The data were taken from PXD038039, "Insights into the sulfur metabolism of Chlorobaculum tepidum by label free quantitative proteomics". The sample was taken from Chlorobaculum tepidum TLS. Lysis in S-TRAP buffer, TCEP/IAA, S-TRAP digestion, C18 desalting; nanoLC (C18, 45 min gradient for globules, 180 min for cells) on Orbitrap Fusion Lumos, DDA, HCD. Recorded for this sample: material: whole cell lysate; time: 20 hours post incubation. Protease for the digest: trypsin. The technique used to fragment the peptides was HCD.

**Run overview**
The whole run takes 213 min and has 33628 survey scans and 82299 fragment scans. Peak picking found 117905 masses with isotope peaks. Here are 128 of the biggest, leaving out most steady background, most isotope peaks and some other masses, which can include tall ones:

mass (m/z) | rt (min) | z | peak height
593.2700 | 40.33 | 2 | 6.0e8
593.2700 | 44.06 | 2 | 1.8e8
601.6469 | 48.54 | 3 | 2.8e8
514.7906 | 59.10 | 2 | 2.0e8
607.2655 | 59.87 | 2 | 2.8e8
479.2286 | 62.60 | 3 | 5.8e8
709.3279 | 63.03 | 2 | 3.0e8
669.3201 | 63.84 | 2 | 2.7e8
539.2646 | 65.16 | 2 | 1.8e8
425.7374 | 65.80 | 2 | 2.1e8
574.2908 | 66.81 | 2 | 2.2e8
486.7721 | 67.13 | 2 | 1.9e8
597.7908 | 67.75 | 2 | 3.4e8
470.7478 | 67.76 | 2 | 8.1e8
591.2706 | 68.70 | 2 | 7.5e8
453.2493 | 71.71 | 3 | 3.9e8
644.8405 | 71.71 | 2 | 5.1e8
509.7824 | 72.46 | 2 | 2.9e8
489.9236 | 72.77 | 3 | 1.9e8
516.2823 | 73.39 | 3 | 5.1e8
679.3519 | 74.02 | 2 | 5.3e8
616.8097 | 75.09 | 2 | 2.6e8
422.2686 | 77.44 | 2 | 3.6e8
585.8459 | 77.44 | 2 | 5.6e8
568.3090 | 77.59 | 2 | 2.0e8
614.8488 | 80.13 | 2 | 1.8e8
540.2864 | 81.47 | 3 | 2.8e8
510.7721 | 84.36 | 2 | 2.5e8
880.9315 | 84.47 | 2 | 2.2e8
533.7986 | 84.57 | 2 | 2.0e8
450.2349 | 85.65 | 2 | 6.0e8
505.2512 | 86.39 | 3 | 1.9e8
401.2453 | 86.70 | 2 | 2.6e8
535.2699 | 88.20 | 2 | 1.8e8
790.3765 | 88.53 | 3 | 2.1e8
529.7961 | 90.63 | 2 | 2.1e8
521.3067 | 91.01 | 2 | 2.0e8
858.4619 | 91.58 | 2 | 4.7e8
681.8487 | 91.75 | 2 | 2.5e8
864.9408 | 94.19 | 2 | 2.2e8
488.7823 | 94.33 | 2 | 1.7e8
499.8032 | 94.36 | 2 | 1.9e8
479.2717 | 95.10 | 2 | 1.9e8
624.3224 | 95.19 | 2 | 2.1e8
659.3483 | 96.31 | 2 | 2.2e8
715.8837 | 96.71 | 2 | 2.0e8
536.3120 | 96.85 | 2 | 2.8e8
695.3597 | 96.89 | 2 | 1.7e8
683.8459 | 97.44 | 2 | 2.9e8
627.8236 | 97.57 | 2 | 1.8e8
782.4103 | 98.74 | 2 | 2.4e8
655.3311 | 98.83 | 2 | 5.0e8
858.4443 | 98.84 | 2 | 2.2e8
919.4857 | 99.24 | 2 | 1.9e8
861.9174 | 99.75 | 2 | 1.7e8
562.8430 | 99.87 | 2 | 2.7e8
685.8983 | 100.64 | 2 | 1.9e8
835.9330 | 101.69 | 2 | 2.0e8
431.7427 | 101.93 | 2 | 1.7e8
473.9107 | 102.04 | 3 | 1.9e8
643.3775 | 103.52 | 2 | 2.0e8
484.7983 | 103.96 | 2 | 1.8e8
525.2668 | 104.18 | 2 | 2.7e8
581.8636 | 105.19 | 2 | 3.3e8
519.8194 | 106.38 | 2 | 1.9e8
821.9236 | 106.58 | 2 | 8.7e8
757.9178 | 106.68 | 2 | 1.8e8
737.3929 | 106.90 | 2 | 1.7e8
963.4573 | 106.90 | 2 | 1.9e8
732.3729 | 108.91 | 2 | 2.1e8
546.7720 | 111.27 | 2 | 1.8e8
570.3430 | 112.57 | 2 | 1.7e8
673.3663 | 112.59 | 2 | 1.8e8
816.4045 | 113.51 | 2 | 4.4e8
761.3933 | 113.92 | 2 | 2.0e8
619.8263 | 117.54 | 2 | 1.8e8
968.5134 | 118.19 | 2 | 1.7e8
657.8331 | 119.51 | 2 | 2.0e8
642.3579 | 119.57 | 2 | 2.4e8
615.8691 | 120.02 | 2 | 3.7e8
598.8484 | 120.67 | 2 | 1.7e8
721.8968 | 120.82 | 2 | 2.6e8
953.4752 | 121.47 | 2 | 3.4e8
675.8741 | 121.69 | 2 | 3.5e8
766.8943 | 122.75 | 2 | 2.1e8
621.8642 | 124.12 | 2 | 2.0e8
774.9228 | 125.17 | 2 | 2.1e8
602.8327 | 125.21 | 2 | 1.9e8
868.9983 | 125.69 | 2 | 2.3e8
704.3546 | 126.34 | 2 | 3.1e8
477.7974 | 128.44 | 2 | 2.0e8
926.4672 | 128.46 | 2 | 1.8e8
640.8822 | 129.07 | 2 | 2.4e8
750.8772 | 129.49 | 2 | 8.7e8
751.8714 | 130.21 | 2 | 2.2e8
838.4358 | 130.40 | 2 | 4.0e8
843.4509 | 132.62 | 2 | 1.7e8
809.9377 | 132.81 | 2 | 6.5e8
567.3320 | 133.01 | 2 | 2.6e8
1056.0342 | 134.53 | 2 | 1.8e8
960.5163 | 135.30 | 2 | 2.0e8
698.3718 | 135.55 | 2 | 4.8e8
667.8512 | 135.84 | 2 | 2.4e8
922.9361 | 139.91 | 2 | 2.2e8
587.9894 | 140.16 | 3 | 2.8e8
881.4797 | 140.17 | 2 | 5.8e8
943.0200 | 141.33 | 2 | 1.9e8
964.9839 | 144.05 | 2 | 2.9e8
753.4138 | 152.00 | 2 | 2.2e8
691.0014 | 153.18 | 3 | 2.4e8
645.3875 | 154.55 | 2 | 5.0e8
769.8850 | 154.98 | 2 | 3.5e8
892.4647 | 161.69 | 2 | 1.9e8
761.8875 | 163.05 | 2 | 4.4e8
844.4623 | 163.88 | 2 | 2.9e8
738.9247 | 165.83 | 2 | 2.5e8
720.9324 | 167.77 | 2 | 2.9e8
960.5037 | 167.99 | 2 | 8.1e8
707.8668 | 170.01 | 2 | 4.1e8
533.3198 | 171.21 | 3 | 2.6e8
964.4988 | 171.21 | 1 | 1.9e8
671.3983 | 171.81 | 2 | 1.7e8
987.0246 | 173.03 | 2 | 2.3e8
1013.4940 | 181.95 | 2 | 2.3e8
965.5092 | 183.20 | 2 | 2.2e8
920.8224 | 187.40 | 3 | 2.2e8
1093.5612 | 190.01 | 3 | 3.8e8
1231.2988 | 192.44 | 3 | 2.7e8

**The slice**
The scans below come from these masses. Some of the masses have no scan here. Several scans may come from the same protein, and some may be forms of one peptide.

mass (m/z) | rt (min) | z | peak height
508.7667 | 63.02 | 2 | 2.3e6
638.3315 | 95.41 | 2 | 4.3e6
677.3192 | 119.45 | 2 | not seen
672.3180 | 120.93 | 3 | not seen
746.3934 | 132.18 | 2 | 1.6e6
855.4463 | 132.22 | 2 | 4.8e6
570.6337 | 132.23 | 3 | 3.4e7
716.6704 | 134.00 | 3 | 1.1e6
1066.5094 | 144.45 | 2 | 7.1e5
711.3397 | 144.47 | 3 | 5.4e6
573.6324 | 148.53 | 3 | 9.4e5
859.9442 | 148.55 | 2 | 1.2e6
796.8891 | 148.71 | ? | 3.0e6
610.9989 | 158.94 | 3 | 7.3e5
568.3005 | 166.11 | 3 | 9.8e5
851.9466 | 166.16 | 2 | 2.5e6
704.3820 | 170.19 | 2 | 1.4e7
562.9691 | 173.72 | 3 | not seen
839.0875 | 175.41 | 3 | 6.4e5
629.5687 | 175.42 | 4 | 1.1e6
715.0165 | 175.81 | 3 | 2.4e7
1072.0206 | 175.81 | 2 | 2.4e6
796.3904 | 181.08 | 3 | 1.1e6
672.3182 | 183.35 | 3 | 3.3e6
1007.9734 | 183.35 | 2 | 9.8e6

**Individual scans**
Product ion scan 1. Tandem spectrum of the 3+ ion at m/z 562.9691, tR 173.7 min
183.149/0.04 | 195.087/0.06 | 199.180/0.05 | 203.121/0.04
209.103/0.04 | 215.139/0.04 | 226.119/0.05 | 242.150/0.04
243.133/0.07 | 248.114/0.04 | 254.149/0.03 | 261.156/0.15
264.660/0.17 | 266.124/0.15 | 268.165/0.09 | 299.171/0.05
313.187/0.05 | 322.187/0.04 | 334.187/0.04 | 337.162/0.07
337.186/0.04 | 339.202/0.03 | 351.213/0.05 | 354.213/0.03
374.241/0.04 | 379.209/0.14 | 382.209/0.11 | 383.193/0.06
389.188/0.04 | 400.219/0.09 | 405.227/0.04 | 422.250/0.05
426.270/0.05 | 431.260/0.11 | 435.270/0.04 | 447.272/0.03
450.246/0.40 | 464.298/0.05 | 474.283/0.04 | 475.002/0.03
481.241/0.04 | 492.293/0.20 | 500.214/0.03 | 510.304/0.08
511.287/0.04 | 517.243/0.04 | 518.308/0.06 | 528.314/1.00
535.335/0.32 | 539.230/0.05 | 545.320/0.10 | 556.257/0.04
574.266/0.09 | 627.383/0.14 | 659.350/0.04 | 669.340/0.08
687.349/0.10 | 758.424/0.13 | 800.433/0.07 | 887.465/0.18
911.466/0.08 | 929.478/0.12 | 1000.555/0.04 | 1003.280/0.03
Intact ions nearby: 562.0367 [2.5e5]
Interpretation: MGSIQGLIEMVPGLNK
Certainty: almost certain
Peak identities: int IE-CO at 215.139; int IQ at 242.150; int IE at 243.133; int VPG at 254.149; y2 at 261.156; y5++ at 264.660; int PGL at 268.165; int IQG at 299.171; y3 at 374.241; int PGLN at 382.209; b4 at 389.188; y4 at 431.260; b5-NH3 at 500.214; y5-NH3 at 511.287; b5 at 517.243; y5 at 528.314; b6-H2O at 556.257; b6 at 574.266; y6 at 627.383; a7 at 659.350; b7-H2O at 669.340; b7 at 687.349; y7 at 758.424; b8 at 800.433; y8 at 887.465; b9-H2O at 911.466; b9 at 929.478; y9 at 1000.555

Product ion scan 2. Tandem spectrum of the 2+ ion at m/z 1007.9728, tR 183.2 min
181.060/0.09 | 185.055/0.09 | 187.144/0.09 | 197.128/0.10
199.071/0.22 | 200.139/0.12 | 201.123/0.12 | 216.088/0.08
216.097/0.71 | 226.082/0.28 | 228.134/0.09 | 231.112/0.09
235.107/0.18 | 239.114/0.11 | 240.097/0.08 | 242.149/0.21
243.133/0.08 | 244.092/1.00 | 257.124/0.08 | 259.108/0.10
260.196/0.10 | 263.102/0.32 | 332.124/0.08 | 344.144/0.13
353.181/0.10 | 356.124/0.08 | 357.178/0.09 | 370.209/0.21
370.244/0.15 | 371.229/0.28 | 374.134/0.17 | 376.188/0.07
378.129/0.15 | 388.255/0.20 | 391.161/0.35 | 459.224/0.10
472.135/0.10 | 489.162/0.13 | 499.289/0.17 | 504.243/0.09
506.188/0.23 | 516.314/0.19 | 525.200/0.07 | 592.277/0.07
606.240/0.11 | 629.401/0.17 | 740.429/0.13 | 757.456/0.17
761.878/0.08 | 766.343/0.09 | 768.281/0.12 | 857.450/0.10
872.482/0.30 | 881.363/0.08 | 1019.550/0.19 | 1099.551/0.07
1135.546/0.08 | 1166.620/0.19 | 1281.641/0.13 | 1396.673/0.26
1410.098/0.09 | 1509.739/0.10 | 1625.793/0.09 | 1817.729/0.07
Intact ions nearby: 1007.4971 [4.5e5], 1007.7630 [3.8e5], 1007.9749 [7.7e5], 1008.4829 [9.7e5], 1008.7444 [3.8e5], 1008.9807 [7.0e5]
Interpretation: NEFDLDDFFDQLQQLK
Certainty: almost certain
Peak identities: a2 at 216.097; b2-H2O at 226.082; int FD-CO at 235.107; int QL at 242.149; b2 at 244.092; int QQ at 257.124; y2 at 260.196; int FD at 263.102; int DLD at 344.144; int DQL at 357.178; int QLQ at 370.209; y3-H2O at 370.244; y3-NH3 at 371.229; b3-NH3 at 374.134; int FDL at 376.188; int DDF at 378.129; y3 at 388.255; b3 at 391.161; b4-NH3 at 489.162; y4-NH3 at 499.289; int FDQL at 504.243; b4 at 506.188; y4 at 516.314; int DDFF at 525.200; y5 at 629.401; y6-NH3 at 740.429; y6 at 757.456; y7 at 872.482; y8 at 1019.550; y9 at 1166.620; y10 at 1281.641; y11 at 1396.673

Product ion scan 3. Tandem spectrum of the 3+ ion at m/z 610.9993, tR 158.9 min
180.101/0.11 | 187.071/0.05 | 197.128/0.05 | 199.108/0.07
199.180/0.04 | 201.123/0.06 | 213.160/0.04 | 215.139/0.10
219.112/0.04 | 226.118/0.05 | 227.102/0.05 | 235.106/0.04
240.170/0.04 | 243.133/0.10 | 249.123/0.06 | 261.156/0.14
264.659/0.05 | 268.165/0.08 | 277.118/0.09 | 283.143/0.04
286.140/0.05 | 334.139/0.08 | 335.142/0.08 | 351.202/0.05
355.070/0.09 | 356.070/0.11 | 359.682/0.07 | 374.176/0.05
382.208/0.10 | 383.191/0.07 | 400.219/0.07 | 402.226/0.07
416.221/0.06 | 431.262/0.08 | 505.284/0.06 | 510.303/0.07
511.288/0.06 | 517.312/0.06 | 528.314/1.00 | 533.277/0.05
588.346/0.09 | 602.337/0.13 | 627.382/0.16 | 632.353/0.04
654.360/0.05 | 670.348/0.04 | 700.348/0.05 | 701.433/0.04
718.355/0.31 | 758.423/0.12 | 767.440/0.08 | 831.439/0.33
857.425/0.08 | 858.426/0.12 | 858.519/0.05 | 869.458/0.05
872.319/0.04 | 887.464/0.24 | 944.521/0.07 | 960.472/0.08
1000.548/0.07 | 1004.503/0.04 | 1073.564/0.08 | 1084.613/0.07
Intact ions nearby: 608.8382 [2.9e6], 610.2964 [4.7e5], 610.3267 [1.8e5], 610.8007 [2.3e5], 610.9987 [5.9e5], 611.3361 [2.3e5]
Relative to scan 1, the neutral mass is about 144.09 Da heavier. The peaks in common include scan 1's y2, y4, y5, y5++, y6, y7, y8 and y9. Shifted by that mass: that scan's b4 to 533.277 (b5 here), b6 to 718.355 (b7 here), b7 to 831.439 (b8 here), b8 to 944.521 (b9 here), b9 to 1073.564 (b10 here).
Interpretation: KM(ox)GSIQGLIEMVPGLNK
Certainty: almost certain
Peak identities: int VP at 197.128; int SI at 201.123; int IE-CO at 215.139; int IE at 243.133; y2 at 261.156; y5++ at 264.659; int PGL at 268.165; b7++ at 359.682; int IEM at 374.176; int PGLN at 382.208; b8++ at 416.221; y4 at 431.262; a5 at 505.284; y5-NH3 at 511.288; y5 at 528.314; b5 at 533.277; y6 at 627.382; b7-CH4SO at 654.360; b7-H2O at 700.348; b7 at 718.355; y7 at 758.423; b8-CH4SO at 767.440; b8 at 831.439; y8-H2O at 869.458; y8 at 887.464; b9 at 944.521; y9 at 1000.548; b10 at 1073.564

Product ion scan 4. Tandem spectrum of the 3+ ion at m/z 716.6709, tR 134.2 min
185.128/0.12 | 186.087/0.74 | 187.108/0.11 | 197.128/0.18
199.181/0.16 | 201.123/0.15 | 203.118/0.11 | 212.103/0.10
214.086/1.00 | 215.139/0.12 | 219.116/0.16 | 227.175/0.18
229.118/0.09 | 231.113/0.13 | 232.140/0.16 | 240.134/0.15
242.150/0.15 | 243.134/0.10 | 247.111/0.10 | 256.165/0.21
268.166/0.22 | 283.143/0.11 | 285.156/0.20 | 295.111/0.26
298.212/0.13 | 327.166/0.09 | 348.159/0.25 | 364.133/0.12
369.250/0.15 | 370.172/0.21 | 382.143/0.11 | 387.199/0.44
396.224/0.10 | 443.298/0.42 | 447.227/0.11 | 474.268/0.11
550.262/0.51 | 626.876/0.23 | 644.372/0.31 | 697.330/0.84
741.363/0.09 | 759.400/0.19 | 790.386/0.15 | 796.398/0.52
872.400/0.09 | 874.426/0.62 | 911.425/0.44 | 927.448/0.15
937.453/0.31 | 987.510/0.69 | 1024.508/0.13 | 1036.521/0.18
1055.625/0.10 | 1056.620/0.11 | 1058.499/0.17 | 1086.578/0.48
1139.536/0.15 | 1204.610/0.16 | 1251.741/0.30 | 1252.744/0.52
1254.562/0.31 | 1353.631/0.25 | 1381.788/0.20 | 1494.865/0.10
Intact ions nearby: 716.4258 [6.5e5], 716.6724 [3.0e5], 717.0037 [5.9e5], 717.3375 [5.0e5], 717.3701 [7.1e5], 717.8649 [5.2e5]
Interpretation: FM(ox)SVGEKVDDLDVFYPDR
Certainty: almost certain
Peak identities: b2-CH4SO at 231.113; b2 at 295.111; b3-H2O at 364.133; y3-NH3 at 370.172; b3 at 382.143; y3 at 387.199; y4 at 550.262; y5 at 697.330; y12++ at 741.363; y6 at 796.398; b15-H2O++ at 872.400; y7 at 911.425; y16++ at 927.448; y8 at 1024.508; y9 at 1139.536; y10 at 1254.562; y11 at 1353.631
Probably mixed in: GQVAAIIIEPVAGNTGVIPAKK, 3+, precursor 716.09. Ions: b2 at 186.087; b3 at 285.156; y4 at 443.298; y11 at 1055.625; y13 at 1251.741

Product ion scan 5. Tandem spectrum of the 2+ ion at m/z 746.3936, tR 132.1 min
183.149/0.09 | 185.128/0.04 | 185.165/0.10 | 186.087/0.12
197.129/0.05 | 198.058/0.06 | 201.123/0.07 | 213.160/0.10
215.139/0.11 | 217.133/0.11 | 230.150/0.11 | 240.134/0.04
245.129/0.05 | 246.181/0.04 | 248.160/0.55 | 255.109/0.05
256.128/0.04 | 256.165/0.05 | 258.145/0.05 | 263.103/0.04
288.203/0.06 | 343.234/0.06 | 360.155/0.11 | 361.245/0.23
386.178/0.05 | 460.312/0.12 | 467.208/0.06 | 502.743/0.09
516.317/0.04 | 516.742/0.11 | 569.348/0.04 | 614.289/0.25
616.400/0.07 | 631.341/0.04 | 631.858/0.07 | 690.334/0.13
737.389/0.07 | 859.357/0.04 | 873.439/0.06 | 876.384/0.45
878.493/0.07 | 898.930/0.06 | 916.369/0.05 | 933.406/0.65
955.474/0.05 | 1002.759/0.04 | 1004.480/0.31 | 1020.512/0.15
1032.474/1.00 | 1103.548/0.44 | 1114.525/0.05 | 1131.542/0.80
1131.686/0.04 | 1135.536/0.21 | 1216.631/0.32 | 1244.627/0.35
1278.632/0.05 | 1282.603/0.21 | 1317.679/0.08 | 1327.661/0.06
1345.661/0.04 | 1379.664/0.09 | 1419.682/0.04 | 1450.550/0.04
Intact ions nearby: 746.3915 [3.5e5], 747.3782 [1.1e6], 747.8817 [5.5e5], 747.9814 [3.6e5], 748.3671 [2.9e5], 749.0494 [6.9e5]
Interpretation: NDRLDFDGVVLTK
Certainty: almost certain
Peak identities: int VL-CO at 185.165; int LT-H2O at 197.129; int VL at 213.160; int LT at 215.139; y2-H2O at 230.150; y2 at 248.160; int GVV at 256.165; int DF at 263.103; y3-H2O at 343.234; y3 at 361.245; b3 at 386.178; y4 at 460.312; b8++ at 467.208; b9++ at 516.742; b5 at 614.289; y6 at 616.400; y11++ at 631.858; precursor-H2O++ at 737.389; b7-NH3 at 859.357; b7 at 876.384; y8 at 878.493; b8 at 933.406; a9 at 1004.480; b9 at 1032.474; a10 at 1103.548; b10-NH3 at 1114.525; b10 at 1131.542; a11 at 1216.631; b11 at 1244.627; b12-H2O at 1327.661

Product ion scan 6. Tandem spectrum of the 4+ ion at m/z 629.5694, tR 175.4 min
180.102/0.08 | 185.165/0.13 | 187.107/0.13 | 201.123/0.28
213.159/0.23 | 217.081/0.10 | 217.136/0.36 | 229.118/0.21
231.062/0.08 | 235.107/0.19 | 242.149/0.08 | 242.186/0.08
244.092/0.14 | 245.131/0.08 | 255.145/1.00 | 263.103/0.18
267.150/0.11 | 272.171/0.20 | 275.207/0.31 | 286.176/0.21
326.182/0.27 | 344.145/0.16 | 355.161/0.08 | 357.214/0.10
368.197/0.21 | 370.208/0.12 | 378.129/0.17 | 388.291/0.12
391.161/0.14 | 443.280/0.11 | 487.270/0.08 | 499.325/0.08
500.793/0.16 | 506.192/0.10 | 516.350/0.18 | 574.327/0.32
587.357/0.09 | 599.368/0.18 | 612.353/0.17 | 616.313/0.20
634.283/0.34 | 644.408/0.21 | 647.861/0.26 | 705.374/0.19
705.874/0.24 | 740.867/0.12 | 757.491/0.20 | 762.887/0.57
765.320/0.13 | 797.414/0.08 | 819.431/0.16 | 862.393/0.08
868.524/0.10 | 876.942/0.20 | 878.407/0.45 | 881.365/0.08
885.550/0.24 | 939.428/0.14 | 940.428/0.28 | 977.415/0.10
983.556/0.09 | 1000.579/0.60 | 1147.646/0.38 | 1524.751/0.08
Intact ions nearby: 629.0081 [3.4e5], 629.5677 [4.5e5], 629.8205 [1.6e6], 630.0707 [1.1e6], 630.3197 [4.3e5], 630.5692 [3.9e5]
Interpretation: LMKNEFDLDDFFDQLQQLKK
Certainty: almost certain
Peak identities: int DL-CO at 201.123; a2 at 217.136; int DL at 229.118; int DD at 231.062; int FD-CO at 235.107; int QL at 242.149; int LK at 242.186; int NE at 244.092; b2 at 245.131; int FD at 263.103; y2 at 275.207; int DLD at 344.145; int QLQ at 370.208; int DDF at 378.129; y3 at 388.291; int NEF at 391.161; y7++ at 443.280; b4 at 487.270; y4-NH3 at 499.325; y8++ at 500.793; y4 at 516.350; y9++ at 574.327; b5 at 616.313; y5 at 644.408; y10++ at 647.861; y11++ at 705.374; y11++ isotope at 705.874; y6 at 757.491; y12++ at 762.887; y13++ at 819.431; y7-NH3 at 868.524; y14++ at 876.942; b7 at 878.407; y7 at 885.550; y8-NH3 at 983.556; y8 at 1000.579; y9 at 1147.646

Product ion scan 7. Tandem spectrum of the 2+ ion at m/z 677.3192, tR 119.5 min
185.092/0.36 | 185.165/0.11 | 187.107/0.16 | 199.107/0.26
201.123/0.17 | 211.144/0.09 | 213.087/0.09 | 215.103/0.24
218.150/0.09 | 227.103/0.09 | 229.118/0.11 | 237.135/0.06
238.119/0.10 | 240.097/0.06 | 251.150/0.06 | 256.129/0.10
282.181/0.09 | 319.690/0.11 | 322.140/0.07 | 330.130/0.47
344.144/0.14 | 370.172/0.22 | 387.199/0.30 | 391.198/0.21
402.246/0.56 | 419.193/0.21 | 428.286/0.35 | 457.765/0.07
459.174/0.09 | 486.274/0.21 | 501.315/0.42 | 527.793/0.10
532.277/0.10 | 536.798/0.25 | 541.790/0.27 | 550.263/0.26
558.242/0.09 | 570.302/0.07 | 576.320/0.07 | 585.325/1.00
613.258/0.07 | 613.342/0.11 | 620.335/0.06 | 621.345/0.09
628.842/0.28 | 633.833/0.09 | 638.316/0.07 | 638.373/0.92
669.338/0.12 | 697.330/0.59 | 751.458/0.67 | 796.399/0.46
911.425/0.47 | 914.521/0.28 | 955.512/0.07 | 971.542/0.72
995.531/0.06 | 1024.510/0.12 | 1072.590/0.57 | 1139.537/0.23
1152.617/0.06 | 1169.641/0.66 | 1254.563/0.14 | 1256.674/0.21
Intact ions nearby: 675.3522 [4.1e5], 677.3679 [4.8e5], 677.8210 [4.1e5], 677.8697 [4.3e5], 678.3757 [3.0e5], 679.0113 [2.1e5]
Relative to scan 4, the neutral mass is about 794.37 Da lighter. Recurring here: scan 4's y3, y4, y5, y6, y7, y8, y9 and y10.
Interpretation: VDDLDVFYPDR
Certainty: almost certain
Peak identities: a2 at 187.107; b2 at 215.103; b3 at 330.130; int DDL at 344.144; y3-NH3 at 370.172; y3 at 387.199; int DDLD at 459.174; y4 at 550.263; b5 at 558.242; y5 at 697.330; y6 at 796.399; y7 at 911.425; y8 at 1024.510; y9 at 1139.537; y10 at 1254.563

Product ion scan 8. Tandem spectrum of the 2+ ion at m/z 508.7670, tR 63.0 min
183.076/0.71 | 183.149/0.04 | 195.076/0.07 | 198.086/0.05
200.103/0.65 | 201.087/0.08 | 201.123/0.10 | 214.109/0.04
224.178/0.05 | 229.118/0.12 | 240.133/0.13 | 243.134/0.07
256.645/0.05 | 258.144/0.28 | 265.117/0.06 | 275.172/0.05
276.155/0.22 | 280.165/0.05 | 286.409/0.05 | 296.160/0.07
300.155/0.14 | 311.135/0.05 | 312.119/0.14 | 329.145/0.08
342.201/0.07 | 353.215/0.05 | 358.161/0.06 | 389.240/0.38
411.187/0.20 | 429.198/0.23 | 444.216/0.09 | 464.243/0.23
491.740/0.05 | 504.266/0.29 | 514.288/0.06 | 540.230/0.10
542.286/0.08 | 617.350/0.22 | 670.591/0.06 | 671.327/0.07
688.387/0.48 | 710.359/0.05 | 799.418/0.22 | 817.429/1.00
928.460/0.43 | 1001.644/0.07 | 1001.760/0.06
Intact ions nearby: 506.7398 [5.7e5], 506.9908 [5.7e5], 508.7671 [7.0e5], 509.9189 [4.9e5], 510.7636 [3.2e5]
Interpretation: AQEALDLEK
Certainty: almost certain
Peak identities: b2-NH3 at 183.076; b2 at 200.103; int EA at 201.087; int LD-CO at 201.123; int LD at 229.118; int LE at 243.134; y2-H2O at 258.144; y2 at 276.155; int ALD at 300.155; b3-H2O at 311.135; b3-NH3 at 312.119; b3 at 329.145; int LDL at 342.201; int DLE at 358.161; y3 at 389.240; int EALD at 429.198; y8-H2O++ at 464.243; y4 at 504.266; y5 at 617.350; y6 at 688.387; y7-H2O at 799.418; y7 at 817.429; y8-NH3 at 928.460

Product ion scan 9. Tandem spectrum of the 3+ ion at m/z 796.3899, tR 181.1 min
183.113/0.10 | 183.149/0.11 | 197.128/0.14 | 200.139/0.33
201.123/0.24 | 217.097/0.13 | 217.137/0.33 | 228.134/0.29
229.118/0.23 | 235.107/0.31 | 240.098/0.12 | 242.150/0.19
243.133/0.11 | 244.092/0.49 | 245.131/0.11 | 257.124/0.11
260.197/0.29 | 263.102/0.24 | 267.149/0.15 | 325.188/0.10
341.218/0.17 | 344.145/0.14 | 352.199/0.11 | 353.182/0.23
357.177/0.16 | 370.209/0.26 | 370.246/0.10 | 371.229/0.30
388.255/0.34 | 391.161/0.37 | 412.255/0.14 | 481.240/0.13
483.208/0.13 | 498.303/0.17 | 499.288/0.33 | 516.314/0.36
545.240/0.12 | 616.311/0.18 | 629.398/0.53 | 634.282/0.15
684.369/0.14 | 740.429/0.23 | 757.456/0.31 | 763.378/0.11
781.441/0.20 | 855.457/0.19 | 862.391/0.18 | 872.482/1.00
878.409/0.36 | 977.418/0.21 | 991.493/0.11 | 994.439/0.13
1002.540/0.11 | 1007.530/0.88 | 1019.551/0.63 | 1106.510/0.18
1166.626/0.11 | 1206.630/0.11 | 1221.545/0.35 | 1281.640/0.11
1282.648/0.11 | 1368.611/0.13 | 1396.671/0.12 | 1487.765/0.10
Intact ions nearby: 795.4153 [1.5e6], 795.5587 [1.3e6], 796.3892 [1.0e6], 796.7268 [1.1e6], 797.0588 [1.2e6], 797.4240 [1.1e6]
Compared with scan 6, the neutral mass is about 128.10 Da lighter. Shared peaks include that scan's b2, b5 and b7. Shifted by that mass: scan 6's y3 to 260.197 (y2 here), y4 to 388.255 (y3 here), y5 to 516.314 (y4 here), y6 to 629.398 (y5 here), y7 to 757.456 (y6 here).
Interpretation: LMKNEFDLDDFFDQLQQLK
Certainty: almost certain
Peak identities: int DL-CO at 201.123; a2 at 217.137; int DL at 229.118; int FD-CO at 235.107; int QL at 242.150; int NE at 244.092; b2 at 245.131; int QQ at 257.124; y2 at 260.197; int FD at 263.102; int DLD at 344.145; int DQL at 357.177; int QLQ at 370.209; y3-H2O at 370.246; y3-NH3 at 371.229; y3 at 388.255; int NEF at 391.161; y4-H2O at 498.303; y4-NH3 at 499.288; y4 at 516.314; b5 at 616.311; y5 at 629.398; y6-NH3 at 740.429; y6 at 757.456; b6 at 763.378; y7-NH3 at 855.457; y7 at 872.482; b7 at 878.409; b8 at 991.493; y8 at 1019.551; b9 at 1106.510; y9 at 1166.626; b10 at 1221.545; y10 at 1281.640; y10 isotope at 1282.648; b11 at 1368.611; y11 at 1396.671
Probably mixed in: NILAVLDVPTM(ox)AQPEAFIQFR, 3+, precursor 797.09. Ions: b2 at 228.134; b3 at 341.218; b4 at 412.255; y8 at 1007.530; y10 at 1206.630

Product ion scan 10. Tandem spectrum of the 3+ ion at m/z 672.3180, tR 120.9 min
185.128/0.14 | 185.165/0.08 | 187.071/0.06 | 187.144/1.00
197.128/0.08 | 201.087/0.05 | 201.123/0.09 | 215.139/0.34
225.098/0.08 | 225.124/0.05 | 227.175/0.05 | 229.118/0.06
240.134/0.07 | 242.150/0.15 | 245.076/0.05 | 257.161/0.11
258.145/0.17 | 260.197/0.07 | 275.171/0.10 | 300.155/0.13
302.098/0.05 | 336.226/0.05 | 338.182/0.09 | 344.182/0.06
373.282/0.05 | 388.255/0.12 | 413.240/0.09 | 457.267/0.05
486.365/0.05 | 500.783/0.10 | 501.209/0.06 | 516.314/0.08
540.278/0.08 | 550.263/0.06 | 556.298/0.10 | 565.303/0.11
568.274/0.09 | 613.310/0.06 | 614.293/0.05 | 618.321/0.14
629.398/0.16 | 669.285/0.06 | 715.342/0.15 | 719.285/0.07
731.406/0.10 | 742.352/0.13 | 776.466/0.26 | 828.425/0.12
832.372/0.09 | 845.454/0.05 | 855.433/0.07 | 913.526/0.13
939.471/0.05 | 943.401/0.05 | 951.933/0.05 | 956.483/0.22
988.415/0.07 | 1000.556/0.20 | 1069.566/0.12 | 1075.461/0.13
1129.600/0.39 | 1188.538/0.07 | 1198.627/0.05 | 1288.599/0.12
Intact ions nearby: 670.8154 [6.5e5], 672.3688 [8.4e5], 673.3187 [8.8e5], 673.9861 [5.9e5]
The same neutral mass as scan 2, at another charge, but 62 min earlier. The peaks in common include that scan's y2, y3, y4 and y5.
Interpretation: NEFDLDDFFDQLQQLK
Certainty: highly likely
Peak identities: y2 at 260.197; y3 at 388.255; y4 at 516.314; y5 at 629.398

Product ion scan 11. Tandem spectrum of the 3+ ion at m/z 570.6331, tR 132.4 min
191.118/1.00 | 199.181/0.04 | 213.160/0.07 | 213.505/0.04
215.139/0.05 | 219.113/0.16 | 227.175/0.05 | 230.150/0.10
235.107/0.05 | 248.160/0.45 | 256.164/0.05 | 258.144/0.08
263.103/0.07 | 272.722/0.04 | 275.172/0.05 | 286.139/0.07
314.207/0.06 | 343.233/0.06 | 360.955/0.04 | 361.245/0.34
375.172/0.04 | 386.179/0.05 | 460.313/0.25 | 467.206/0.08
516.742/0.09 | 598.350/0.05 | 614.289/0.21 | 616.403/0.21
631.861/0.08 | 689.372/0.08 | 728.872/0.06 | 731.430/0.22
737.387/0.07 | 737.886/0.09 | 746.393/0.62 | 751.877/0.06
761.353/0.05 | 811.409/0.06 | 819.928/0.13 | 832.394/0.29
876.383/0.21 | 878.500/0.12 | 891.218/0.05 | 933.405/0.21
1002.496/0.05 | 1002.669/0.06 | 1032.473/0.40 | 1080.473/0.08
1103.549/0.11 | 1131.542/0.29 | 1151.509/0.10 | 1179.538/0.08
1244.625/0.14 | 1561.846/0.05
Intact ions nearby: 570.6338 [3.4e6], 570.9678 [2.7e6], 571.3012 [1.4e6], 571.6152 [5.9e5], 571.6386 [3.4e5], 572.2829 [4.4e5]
Against scan 5, this peptide measures about 218.10 Da heavier. Shared peaks include that scan's y2, y3, y4, y6, y8 and y11++. Moved by the same mass: scan 5's b5 to 832.394 (b7 here), b8 to 1151.509 (b10 here).
Interpretation: AFNDRLDFDGVVLTK
Certainty: almost certain
Peak identities: a2 at 191.118; int VL at 213.160; int LT at 215.139; b2 at 219.113; y2-H2O at 230.150; int DF-CO at 235.107; y2 at 248.160; int GVV at 256.164; int DF at 263.103; int VLT at 314.207; y3-H2O at 343.233; y3 at 361.245; int NDR at 386.179; y4 at 460.313; y6 at 616.403; y11++ at 631.861; y12++ at 689.372; y7 at 731.430; y13-H2O++ at 737.387; y13-NH3++ at 737.886; y13++ at 746.393; y14-NH3++ at 811.409; y14++ at 819.928; b7 at 832.394; y8 at 878.500; b10 at 1151.509

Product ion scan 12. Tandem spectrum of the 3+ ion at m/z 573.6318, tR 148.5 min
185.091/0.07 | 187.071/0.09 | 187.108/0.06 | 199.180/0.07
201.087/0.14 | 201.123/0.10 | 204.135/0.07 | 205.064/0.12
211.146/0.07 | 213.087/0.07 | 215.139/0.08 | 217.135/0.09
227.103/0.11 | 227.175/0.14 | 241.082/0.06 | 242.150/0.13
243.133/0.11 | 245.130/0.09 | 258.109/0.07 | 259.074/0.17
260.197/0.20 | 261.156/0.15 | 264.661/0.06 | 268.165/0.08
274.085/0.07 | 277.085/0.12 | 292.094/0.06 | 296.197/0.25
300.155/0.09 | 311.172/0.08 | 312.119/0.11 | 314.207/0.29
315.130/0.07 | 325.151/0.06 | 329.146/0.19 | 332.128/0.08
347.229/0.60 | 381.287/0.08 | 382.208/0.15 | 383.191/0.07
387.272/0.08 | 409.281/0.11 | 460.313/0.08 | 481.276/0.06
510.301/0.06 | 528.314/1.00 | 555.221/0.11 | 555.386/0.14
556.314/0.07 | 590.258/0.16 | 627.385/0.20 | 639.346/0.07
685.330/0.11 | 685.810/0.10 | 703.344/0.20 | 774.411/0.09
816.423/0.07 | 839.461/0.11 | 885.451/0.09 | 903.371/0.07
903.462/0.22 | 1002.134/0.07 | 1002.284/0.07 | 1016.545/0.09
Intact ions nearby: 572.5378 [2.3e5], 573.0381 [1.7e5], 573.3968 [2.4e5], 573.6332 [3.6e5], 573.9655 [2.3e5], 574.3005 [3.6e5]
Against scan 1, this peptide measures about 31.99 Da heavier. Recurring here: that scan's y2, y5, y5++ and y6.
Interpretation: M(ox)GSIQGLIEM(ox)VPGLNK
Certainty: almost certain
Peak identities: b2 at 205.064; y2 at 261.156; y5++ at 264.661; int PGL at 268.165; b3-H2O at 274.085; b3 at 292.094; int PGLN at 382.208; y5 at 528.314; y10-H2O++ at 556.314; b6 at 590.258; y6 at 627.385; b7-CH4SO at 639.346; b7-H2O at 685.330; b7 at 703.344; y7 at 774.411; b8 at 816.423; y8-CH4SO at 839.461; y8-H2O at 885.451; y8 at 903.462; y9 at 1016.545

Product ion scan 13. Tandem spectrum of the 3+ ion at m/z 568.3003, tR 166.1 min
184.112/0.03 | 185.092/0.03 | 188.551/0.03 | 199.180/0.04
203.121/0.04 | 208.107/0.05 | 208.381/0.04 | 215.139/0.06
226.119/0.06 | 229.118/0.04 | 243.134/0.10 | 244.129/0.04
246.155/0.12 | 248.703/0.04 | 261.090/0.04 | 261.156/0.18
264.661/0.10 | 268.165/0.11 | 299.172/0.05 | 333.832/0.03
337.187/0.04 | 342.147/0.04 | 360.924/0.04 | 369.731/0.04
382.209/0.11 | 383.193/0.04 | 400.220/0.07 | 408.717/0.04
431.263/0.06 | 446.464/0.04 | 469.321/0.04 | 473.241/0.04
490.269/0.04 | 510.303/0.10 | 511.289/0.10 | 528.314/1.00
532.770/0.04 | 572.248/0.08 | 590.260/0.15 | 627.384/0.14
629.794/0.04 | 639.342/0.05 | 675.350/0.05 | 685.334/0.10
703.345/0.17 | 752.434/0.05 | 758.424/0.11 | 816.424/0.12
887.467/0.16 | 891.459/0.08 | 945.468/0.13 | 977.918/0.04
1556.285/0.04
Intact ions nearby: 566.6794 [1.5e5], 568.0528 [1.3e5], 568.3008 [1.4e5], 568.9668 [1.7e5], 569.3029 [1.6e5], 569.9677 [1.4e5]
Against scan 12, this peptide measures about 15.99 Da lighter. Recurring here: scan 12's b6, b7, b8, y2, y5, y5++ and y6. Shifted by that mass: that scan's y7 to 758.424, y8 to 887.467.
Interpretation: M(ox)GSIQGLIEMVPGLNK
Certainty: almost certain
Peak identities: int IE-CO at 215.139; int IE at 243.134; y2-NH3 at 244.129; int EM at 261.090; y2 at 261.156; y5++ at 264.661; int PGL at 268.165; int IQG at 299.172; int PGLN at 382.209; y4 at 431.263; int IEMV at 473.241; y5-NH3 at 511.289; y5 at 528.314; b6-H2O at 572.248; b6 at 590.260; y6 at 627.384; b7-CH4SO at 639.342; a7 at 675.350; b7-H2O at 685.334; b7 at 703.345; b8-CH4SO at 752.434; y7 at 758.424; b8 at 816.424; y8 at 887.467; b9 at 945.468

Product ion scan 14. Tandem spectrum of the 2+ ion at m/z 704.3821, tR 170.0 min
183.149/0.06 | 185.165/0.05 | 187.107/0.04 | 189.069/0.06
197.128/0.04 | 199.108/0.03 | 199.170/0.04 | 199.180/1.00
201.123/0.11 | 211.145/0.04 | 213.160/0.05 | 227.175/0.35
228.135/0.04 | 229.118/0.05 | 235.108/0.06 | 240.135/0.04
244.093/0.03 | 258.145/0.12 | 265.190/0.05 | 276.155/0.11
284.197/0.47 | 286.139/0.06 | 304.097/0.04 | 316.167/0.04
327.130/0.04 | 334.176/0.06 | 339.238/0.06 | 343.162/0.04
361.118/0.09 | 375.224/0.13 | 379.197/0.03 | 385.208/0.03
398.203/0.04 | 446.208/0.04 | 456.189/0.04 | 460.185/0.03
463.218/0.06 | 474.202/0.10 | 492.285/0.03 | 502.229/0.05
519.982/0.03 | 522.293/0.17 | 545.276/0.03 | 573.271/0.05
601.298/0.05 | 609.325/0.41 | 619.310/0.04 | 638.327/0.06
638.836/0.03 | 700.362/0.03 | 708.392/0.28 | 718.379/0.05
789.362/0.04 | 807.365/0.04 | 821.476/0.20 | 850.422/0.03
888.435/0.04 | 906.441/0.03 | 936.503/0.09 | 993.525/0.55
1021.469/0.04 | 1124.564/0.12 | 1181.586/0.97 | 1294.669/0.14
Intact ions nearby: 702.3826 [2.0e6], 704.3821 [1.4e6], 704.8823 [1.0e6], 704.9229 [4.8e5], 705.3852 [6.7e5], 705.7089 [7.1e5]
Interpretation: ILGMGDIVSFVEK
Certainty: almost certain
Peak identities: int IV-CO at 185.165; int VS at 187.107; int GM at 189.069; a2 at 199.180; int DI-CO at 201.123; int IV at 213.160; b2 at 227.175; int DI at 229.118; int SF at 235.108; y2-H2O at 258.145; y2 at 276.155; b3 at 284.197; int GDI at 286.139; int MGD at 304.097; int VSF-H2O at 316.167; int VSF at 334.176; int GMGD at 361.118; y3 at 375.224; int GDIV at 385.208; int SFVE at 463.218; y4 at 522.293; y5 at 609.325; y12-H2O++ at 638.836; b7 at 700.362; y6 at 708.392; y7 at 821.476; y8 at 936.503; y9 at 993.525; y10 at 1124.564; y11 at 1181.586; y12 at 1294.669

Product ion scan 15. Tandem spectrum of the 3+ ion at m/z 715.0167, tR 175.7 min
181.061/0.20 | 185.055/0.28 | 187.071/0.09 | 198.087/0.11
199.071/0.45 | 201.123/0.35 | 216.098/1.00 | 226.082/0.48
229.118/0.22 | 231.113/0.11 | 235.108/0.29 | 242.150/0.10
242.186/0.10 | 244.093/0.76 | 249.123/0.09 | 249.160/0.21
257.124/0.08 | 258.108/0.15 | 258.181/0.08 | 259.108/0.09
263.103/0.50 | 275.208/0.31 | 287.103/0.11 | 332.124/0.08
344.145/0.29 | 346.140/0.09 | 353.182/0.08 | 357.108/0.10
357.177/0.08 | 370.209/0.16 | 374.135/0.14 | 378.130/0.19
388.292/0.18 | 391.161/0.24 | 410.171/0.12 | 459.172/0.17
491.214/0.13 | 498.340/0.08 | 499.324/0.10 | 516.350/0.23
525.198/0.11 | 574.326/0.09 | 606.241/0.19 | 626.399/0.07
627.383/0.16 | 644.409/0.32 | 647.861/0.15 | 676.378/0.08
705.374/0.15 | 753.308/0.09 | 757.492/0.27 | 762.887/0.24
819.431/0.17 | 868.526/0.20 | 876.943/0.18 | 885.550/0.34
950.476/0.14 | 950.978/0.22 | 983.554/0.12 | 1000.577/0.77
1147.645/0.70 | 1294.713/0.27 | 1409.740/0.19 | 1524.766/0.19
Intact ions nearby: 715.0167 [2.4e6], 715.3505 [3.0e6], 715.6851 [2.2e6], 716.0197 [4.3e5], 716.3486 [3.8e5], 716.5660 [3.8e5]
Compared with scan 10, this peptide measures about 128.10 Da heavier. Moved by the same mass: that scan's y2 to 388.292 (y3 here), y3 to 516.350 (y4 here), y4 to 644.409 (y5 here), y5 to 757.492 (y6 here).
Interpretation: NEFDLDDFFDQLQQLKK
Certainty: almost certain
Peak identities: int DL-CO at 201.123; a2 at 216.098; b2-H2O at 226.082; int DL at 229.118; int FD-CO at 235.108; int QL at 242.150; int LK at 242.186; b2 at 244.093; int QQ at 257.124; y2-NH3 at 258.181; int FD at 263.103; y2 at 275.208; int DLD at 344.145; int DQL at 357.177; int QLQ at 370.209; b3-NH3 at 374.135; int DDF at 378.130; y3 at 388.292; b3 at 391.161; int DFF at 410.171; int DLDD at 459.172; int FDLD at 491.214; y4-H2O at 498.340; y4-NH3 at 499.324; y4 at 516.350; int DDFF at 525.198; y9++ at 574.326; y5-NH3 at 627.383; y5 at 644.409; y10++ at 647.861; y11++ at 705.374; y6 at 757.492; y12++ at 762.887; y13++ at 819.431; y7-NH3 at 868.526; y14++ at 876.943; y7 at 885.550; y15++ at 950.476; y15++ isotope at 950.978; y8-NH3 at 983.554; y8 at 1000.577; y9 at 1147.645; y10 at 1294.713; y11 at 1409.740; y12 at 1524.766

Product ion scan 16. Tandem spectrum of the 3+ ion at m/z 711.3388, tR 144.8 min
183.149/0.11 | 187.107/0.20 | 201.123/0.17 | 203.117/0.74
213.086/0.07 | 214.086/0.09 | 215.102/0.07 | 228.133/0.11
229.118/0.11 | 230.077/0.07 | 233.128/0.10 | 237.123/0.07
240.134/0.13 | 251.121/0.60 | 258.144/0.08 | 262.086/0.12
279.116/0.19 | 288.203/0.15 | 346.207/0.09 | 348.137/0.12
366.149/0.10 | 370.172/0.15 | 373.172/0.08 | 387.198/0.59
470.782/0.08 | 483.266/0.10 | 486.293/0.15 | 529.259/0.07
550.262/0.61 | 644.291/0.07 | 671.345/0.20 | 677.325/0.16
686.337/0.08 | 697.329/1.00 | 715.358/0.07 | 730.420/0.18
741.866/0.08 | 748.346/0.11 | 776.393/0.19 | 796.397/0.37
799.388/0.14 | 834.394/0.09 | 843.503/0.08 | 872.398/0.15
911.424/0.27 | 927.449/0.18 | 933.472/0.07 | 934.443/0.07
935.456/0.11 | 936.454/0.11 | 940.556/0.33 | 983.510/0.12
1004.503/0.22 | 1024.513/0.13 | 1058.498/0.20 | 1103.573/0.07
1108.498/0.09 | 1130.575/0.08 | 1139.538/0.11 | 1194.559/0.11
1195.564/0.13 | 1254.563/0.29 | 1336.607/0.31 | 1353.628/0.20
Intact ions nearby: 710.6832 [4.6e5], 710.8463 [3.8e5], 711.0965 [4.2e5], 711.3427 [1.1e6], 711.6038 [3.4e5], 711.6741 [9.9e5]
Against scan 4, this peptide measures about 16.00 Da lighter. Shared peaks include that scan's y5, y6, y7, y8, y9, y10, y11 and y16++. Moved by the same mass: scan 4's b2 to 279.116, b3 to 366.149.
Interpretation: FMSVGEKVDDLDVFYPDR
Certainty: almost certain
Peak identities: int SV at 187.107; int DL-CO at 201.123; int PD at 213.086; int VD at 215.102; int DL at 229.118; int EK-H2O at 240.134; a2 at 251.121; int EK at 258.144; b2 at 279.116; b3-H2O at 348.137; b3 at 366.149; y3-NH3 at 370.172; int SVGE at 373.172; y3 at 387.198; y4 at 550.262; y11++ at 677.325; y5 at 697.329; y6 at 796.397; y14++ at 834.394; y7 at 911.424; y16++ at 927.449; y8 at 1024.513; b10 at 1108.498; y9 at 1139.538; y10 at 1254.563; b12 at 1336.607; y11 at 1353.628

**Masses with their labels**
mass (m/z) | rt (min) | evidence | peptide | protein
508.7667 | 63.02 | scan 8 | AQEALDLEK | ffh
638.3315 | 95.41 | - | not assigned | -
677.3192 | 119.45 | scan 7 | VDDLDVFYPDR | ffh
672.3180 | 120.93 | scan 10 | NEFDLDDFFDQLQQLK | ffh
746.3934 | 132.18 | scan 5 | NDRLDFDGVVLTK | ffh
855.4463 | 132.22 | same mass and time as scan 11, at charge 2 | AFNDRLDFDGVVLTK | ffh
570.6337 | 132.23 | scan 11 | AFNDRLDFDGVVLTK | ffh
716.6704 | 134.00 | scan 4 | FM(ox)SVGEKVDDLDVFYPDR | ffh
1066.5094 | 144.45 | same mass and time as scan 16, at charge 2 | FMSVGEKVDDLDVFYPDR | ffh
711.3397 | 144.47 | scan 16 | FMSVGEKVDDLDVFYPDR | ffh
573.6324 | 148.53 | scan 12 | M(ox)GSIQGLIEM(ox)VPGLNK | ffh
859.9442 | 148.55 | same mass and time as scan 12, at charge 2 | M(ox)GSIQGLIEM(ox)VPGLNK | ffh
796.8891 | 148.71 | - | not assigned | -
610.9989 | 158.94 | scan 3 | KM(ox)GSIQGLIEMVPGLNK | ffh
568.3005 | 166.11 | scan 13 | M(ox)GSIQGLIEMVPGLNK | ffh
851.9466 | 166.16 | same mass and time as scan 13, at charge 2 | M(ox)GSIQGLIEMVPGLNK | ffh
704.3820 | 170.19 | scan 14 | ILGMGDIVSFVEK | ffh
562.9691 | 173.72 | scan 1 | MGSIQGLIEMVPGLNK | ffh
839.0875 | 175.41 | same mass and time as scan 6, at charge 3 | LMKNEFDLDDFFDQLQQLKK | ffh
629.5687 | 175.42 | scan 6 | LMKNEFDLDDFFDQLQQLKK | ffh
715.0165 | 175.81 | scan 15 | NEFDLDDFFDQLQQLKK | ffh
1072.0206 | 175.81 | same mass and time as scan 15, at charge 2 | NEFDLDDFFDQLQQLKK | ffh
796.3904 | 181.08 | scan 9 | LMKNEFDLDDFFDQLQQLK | ffh
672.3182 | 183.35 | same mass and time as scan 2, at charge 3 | NEFDLDDFFDQLQQLK | ffh
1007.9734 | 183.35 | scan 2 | NEFDLDDFFDQLQQLK | ffh

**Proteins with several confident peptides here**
- Scans 1, 2, 3, 4, 5, 6, 7, 8, 9, 10, 11, 12, 13, 14, 15 and 16: 12 peptides of Signal recognition particle protein (ffh, Q8KD87). These scans cover residues 234-248, 271-288, 293-314 and 322-357 of its 449 residues.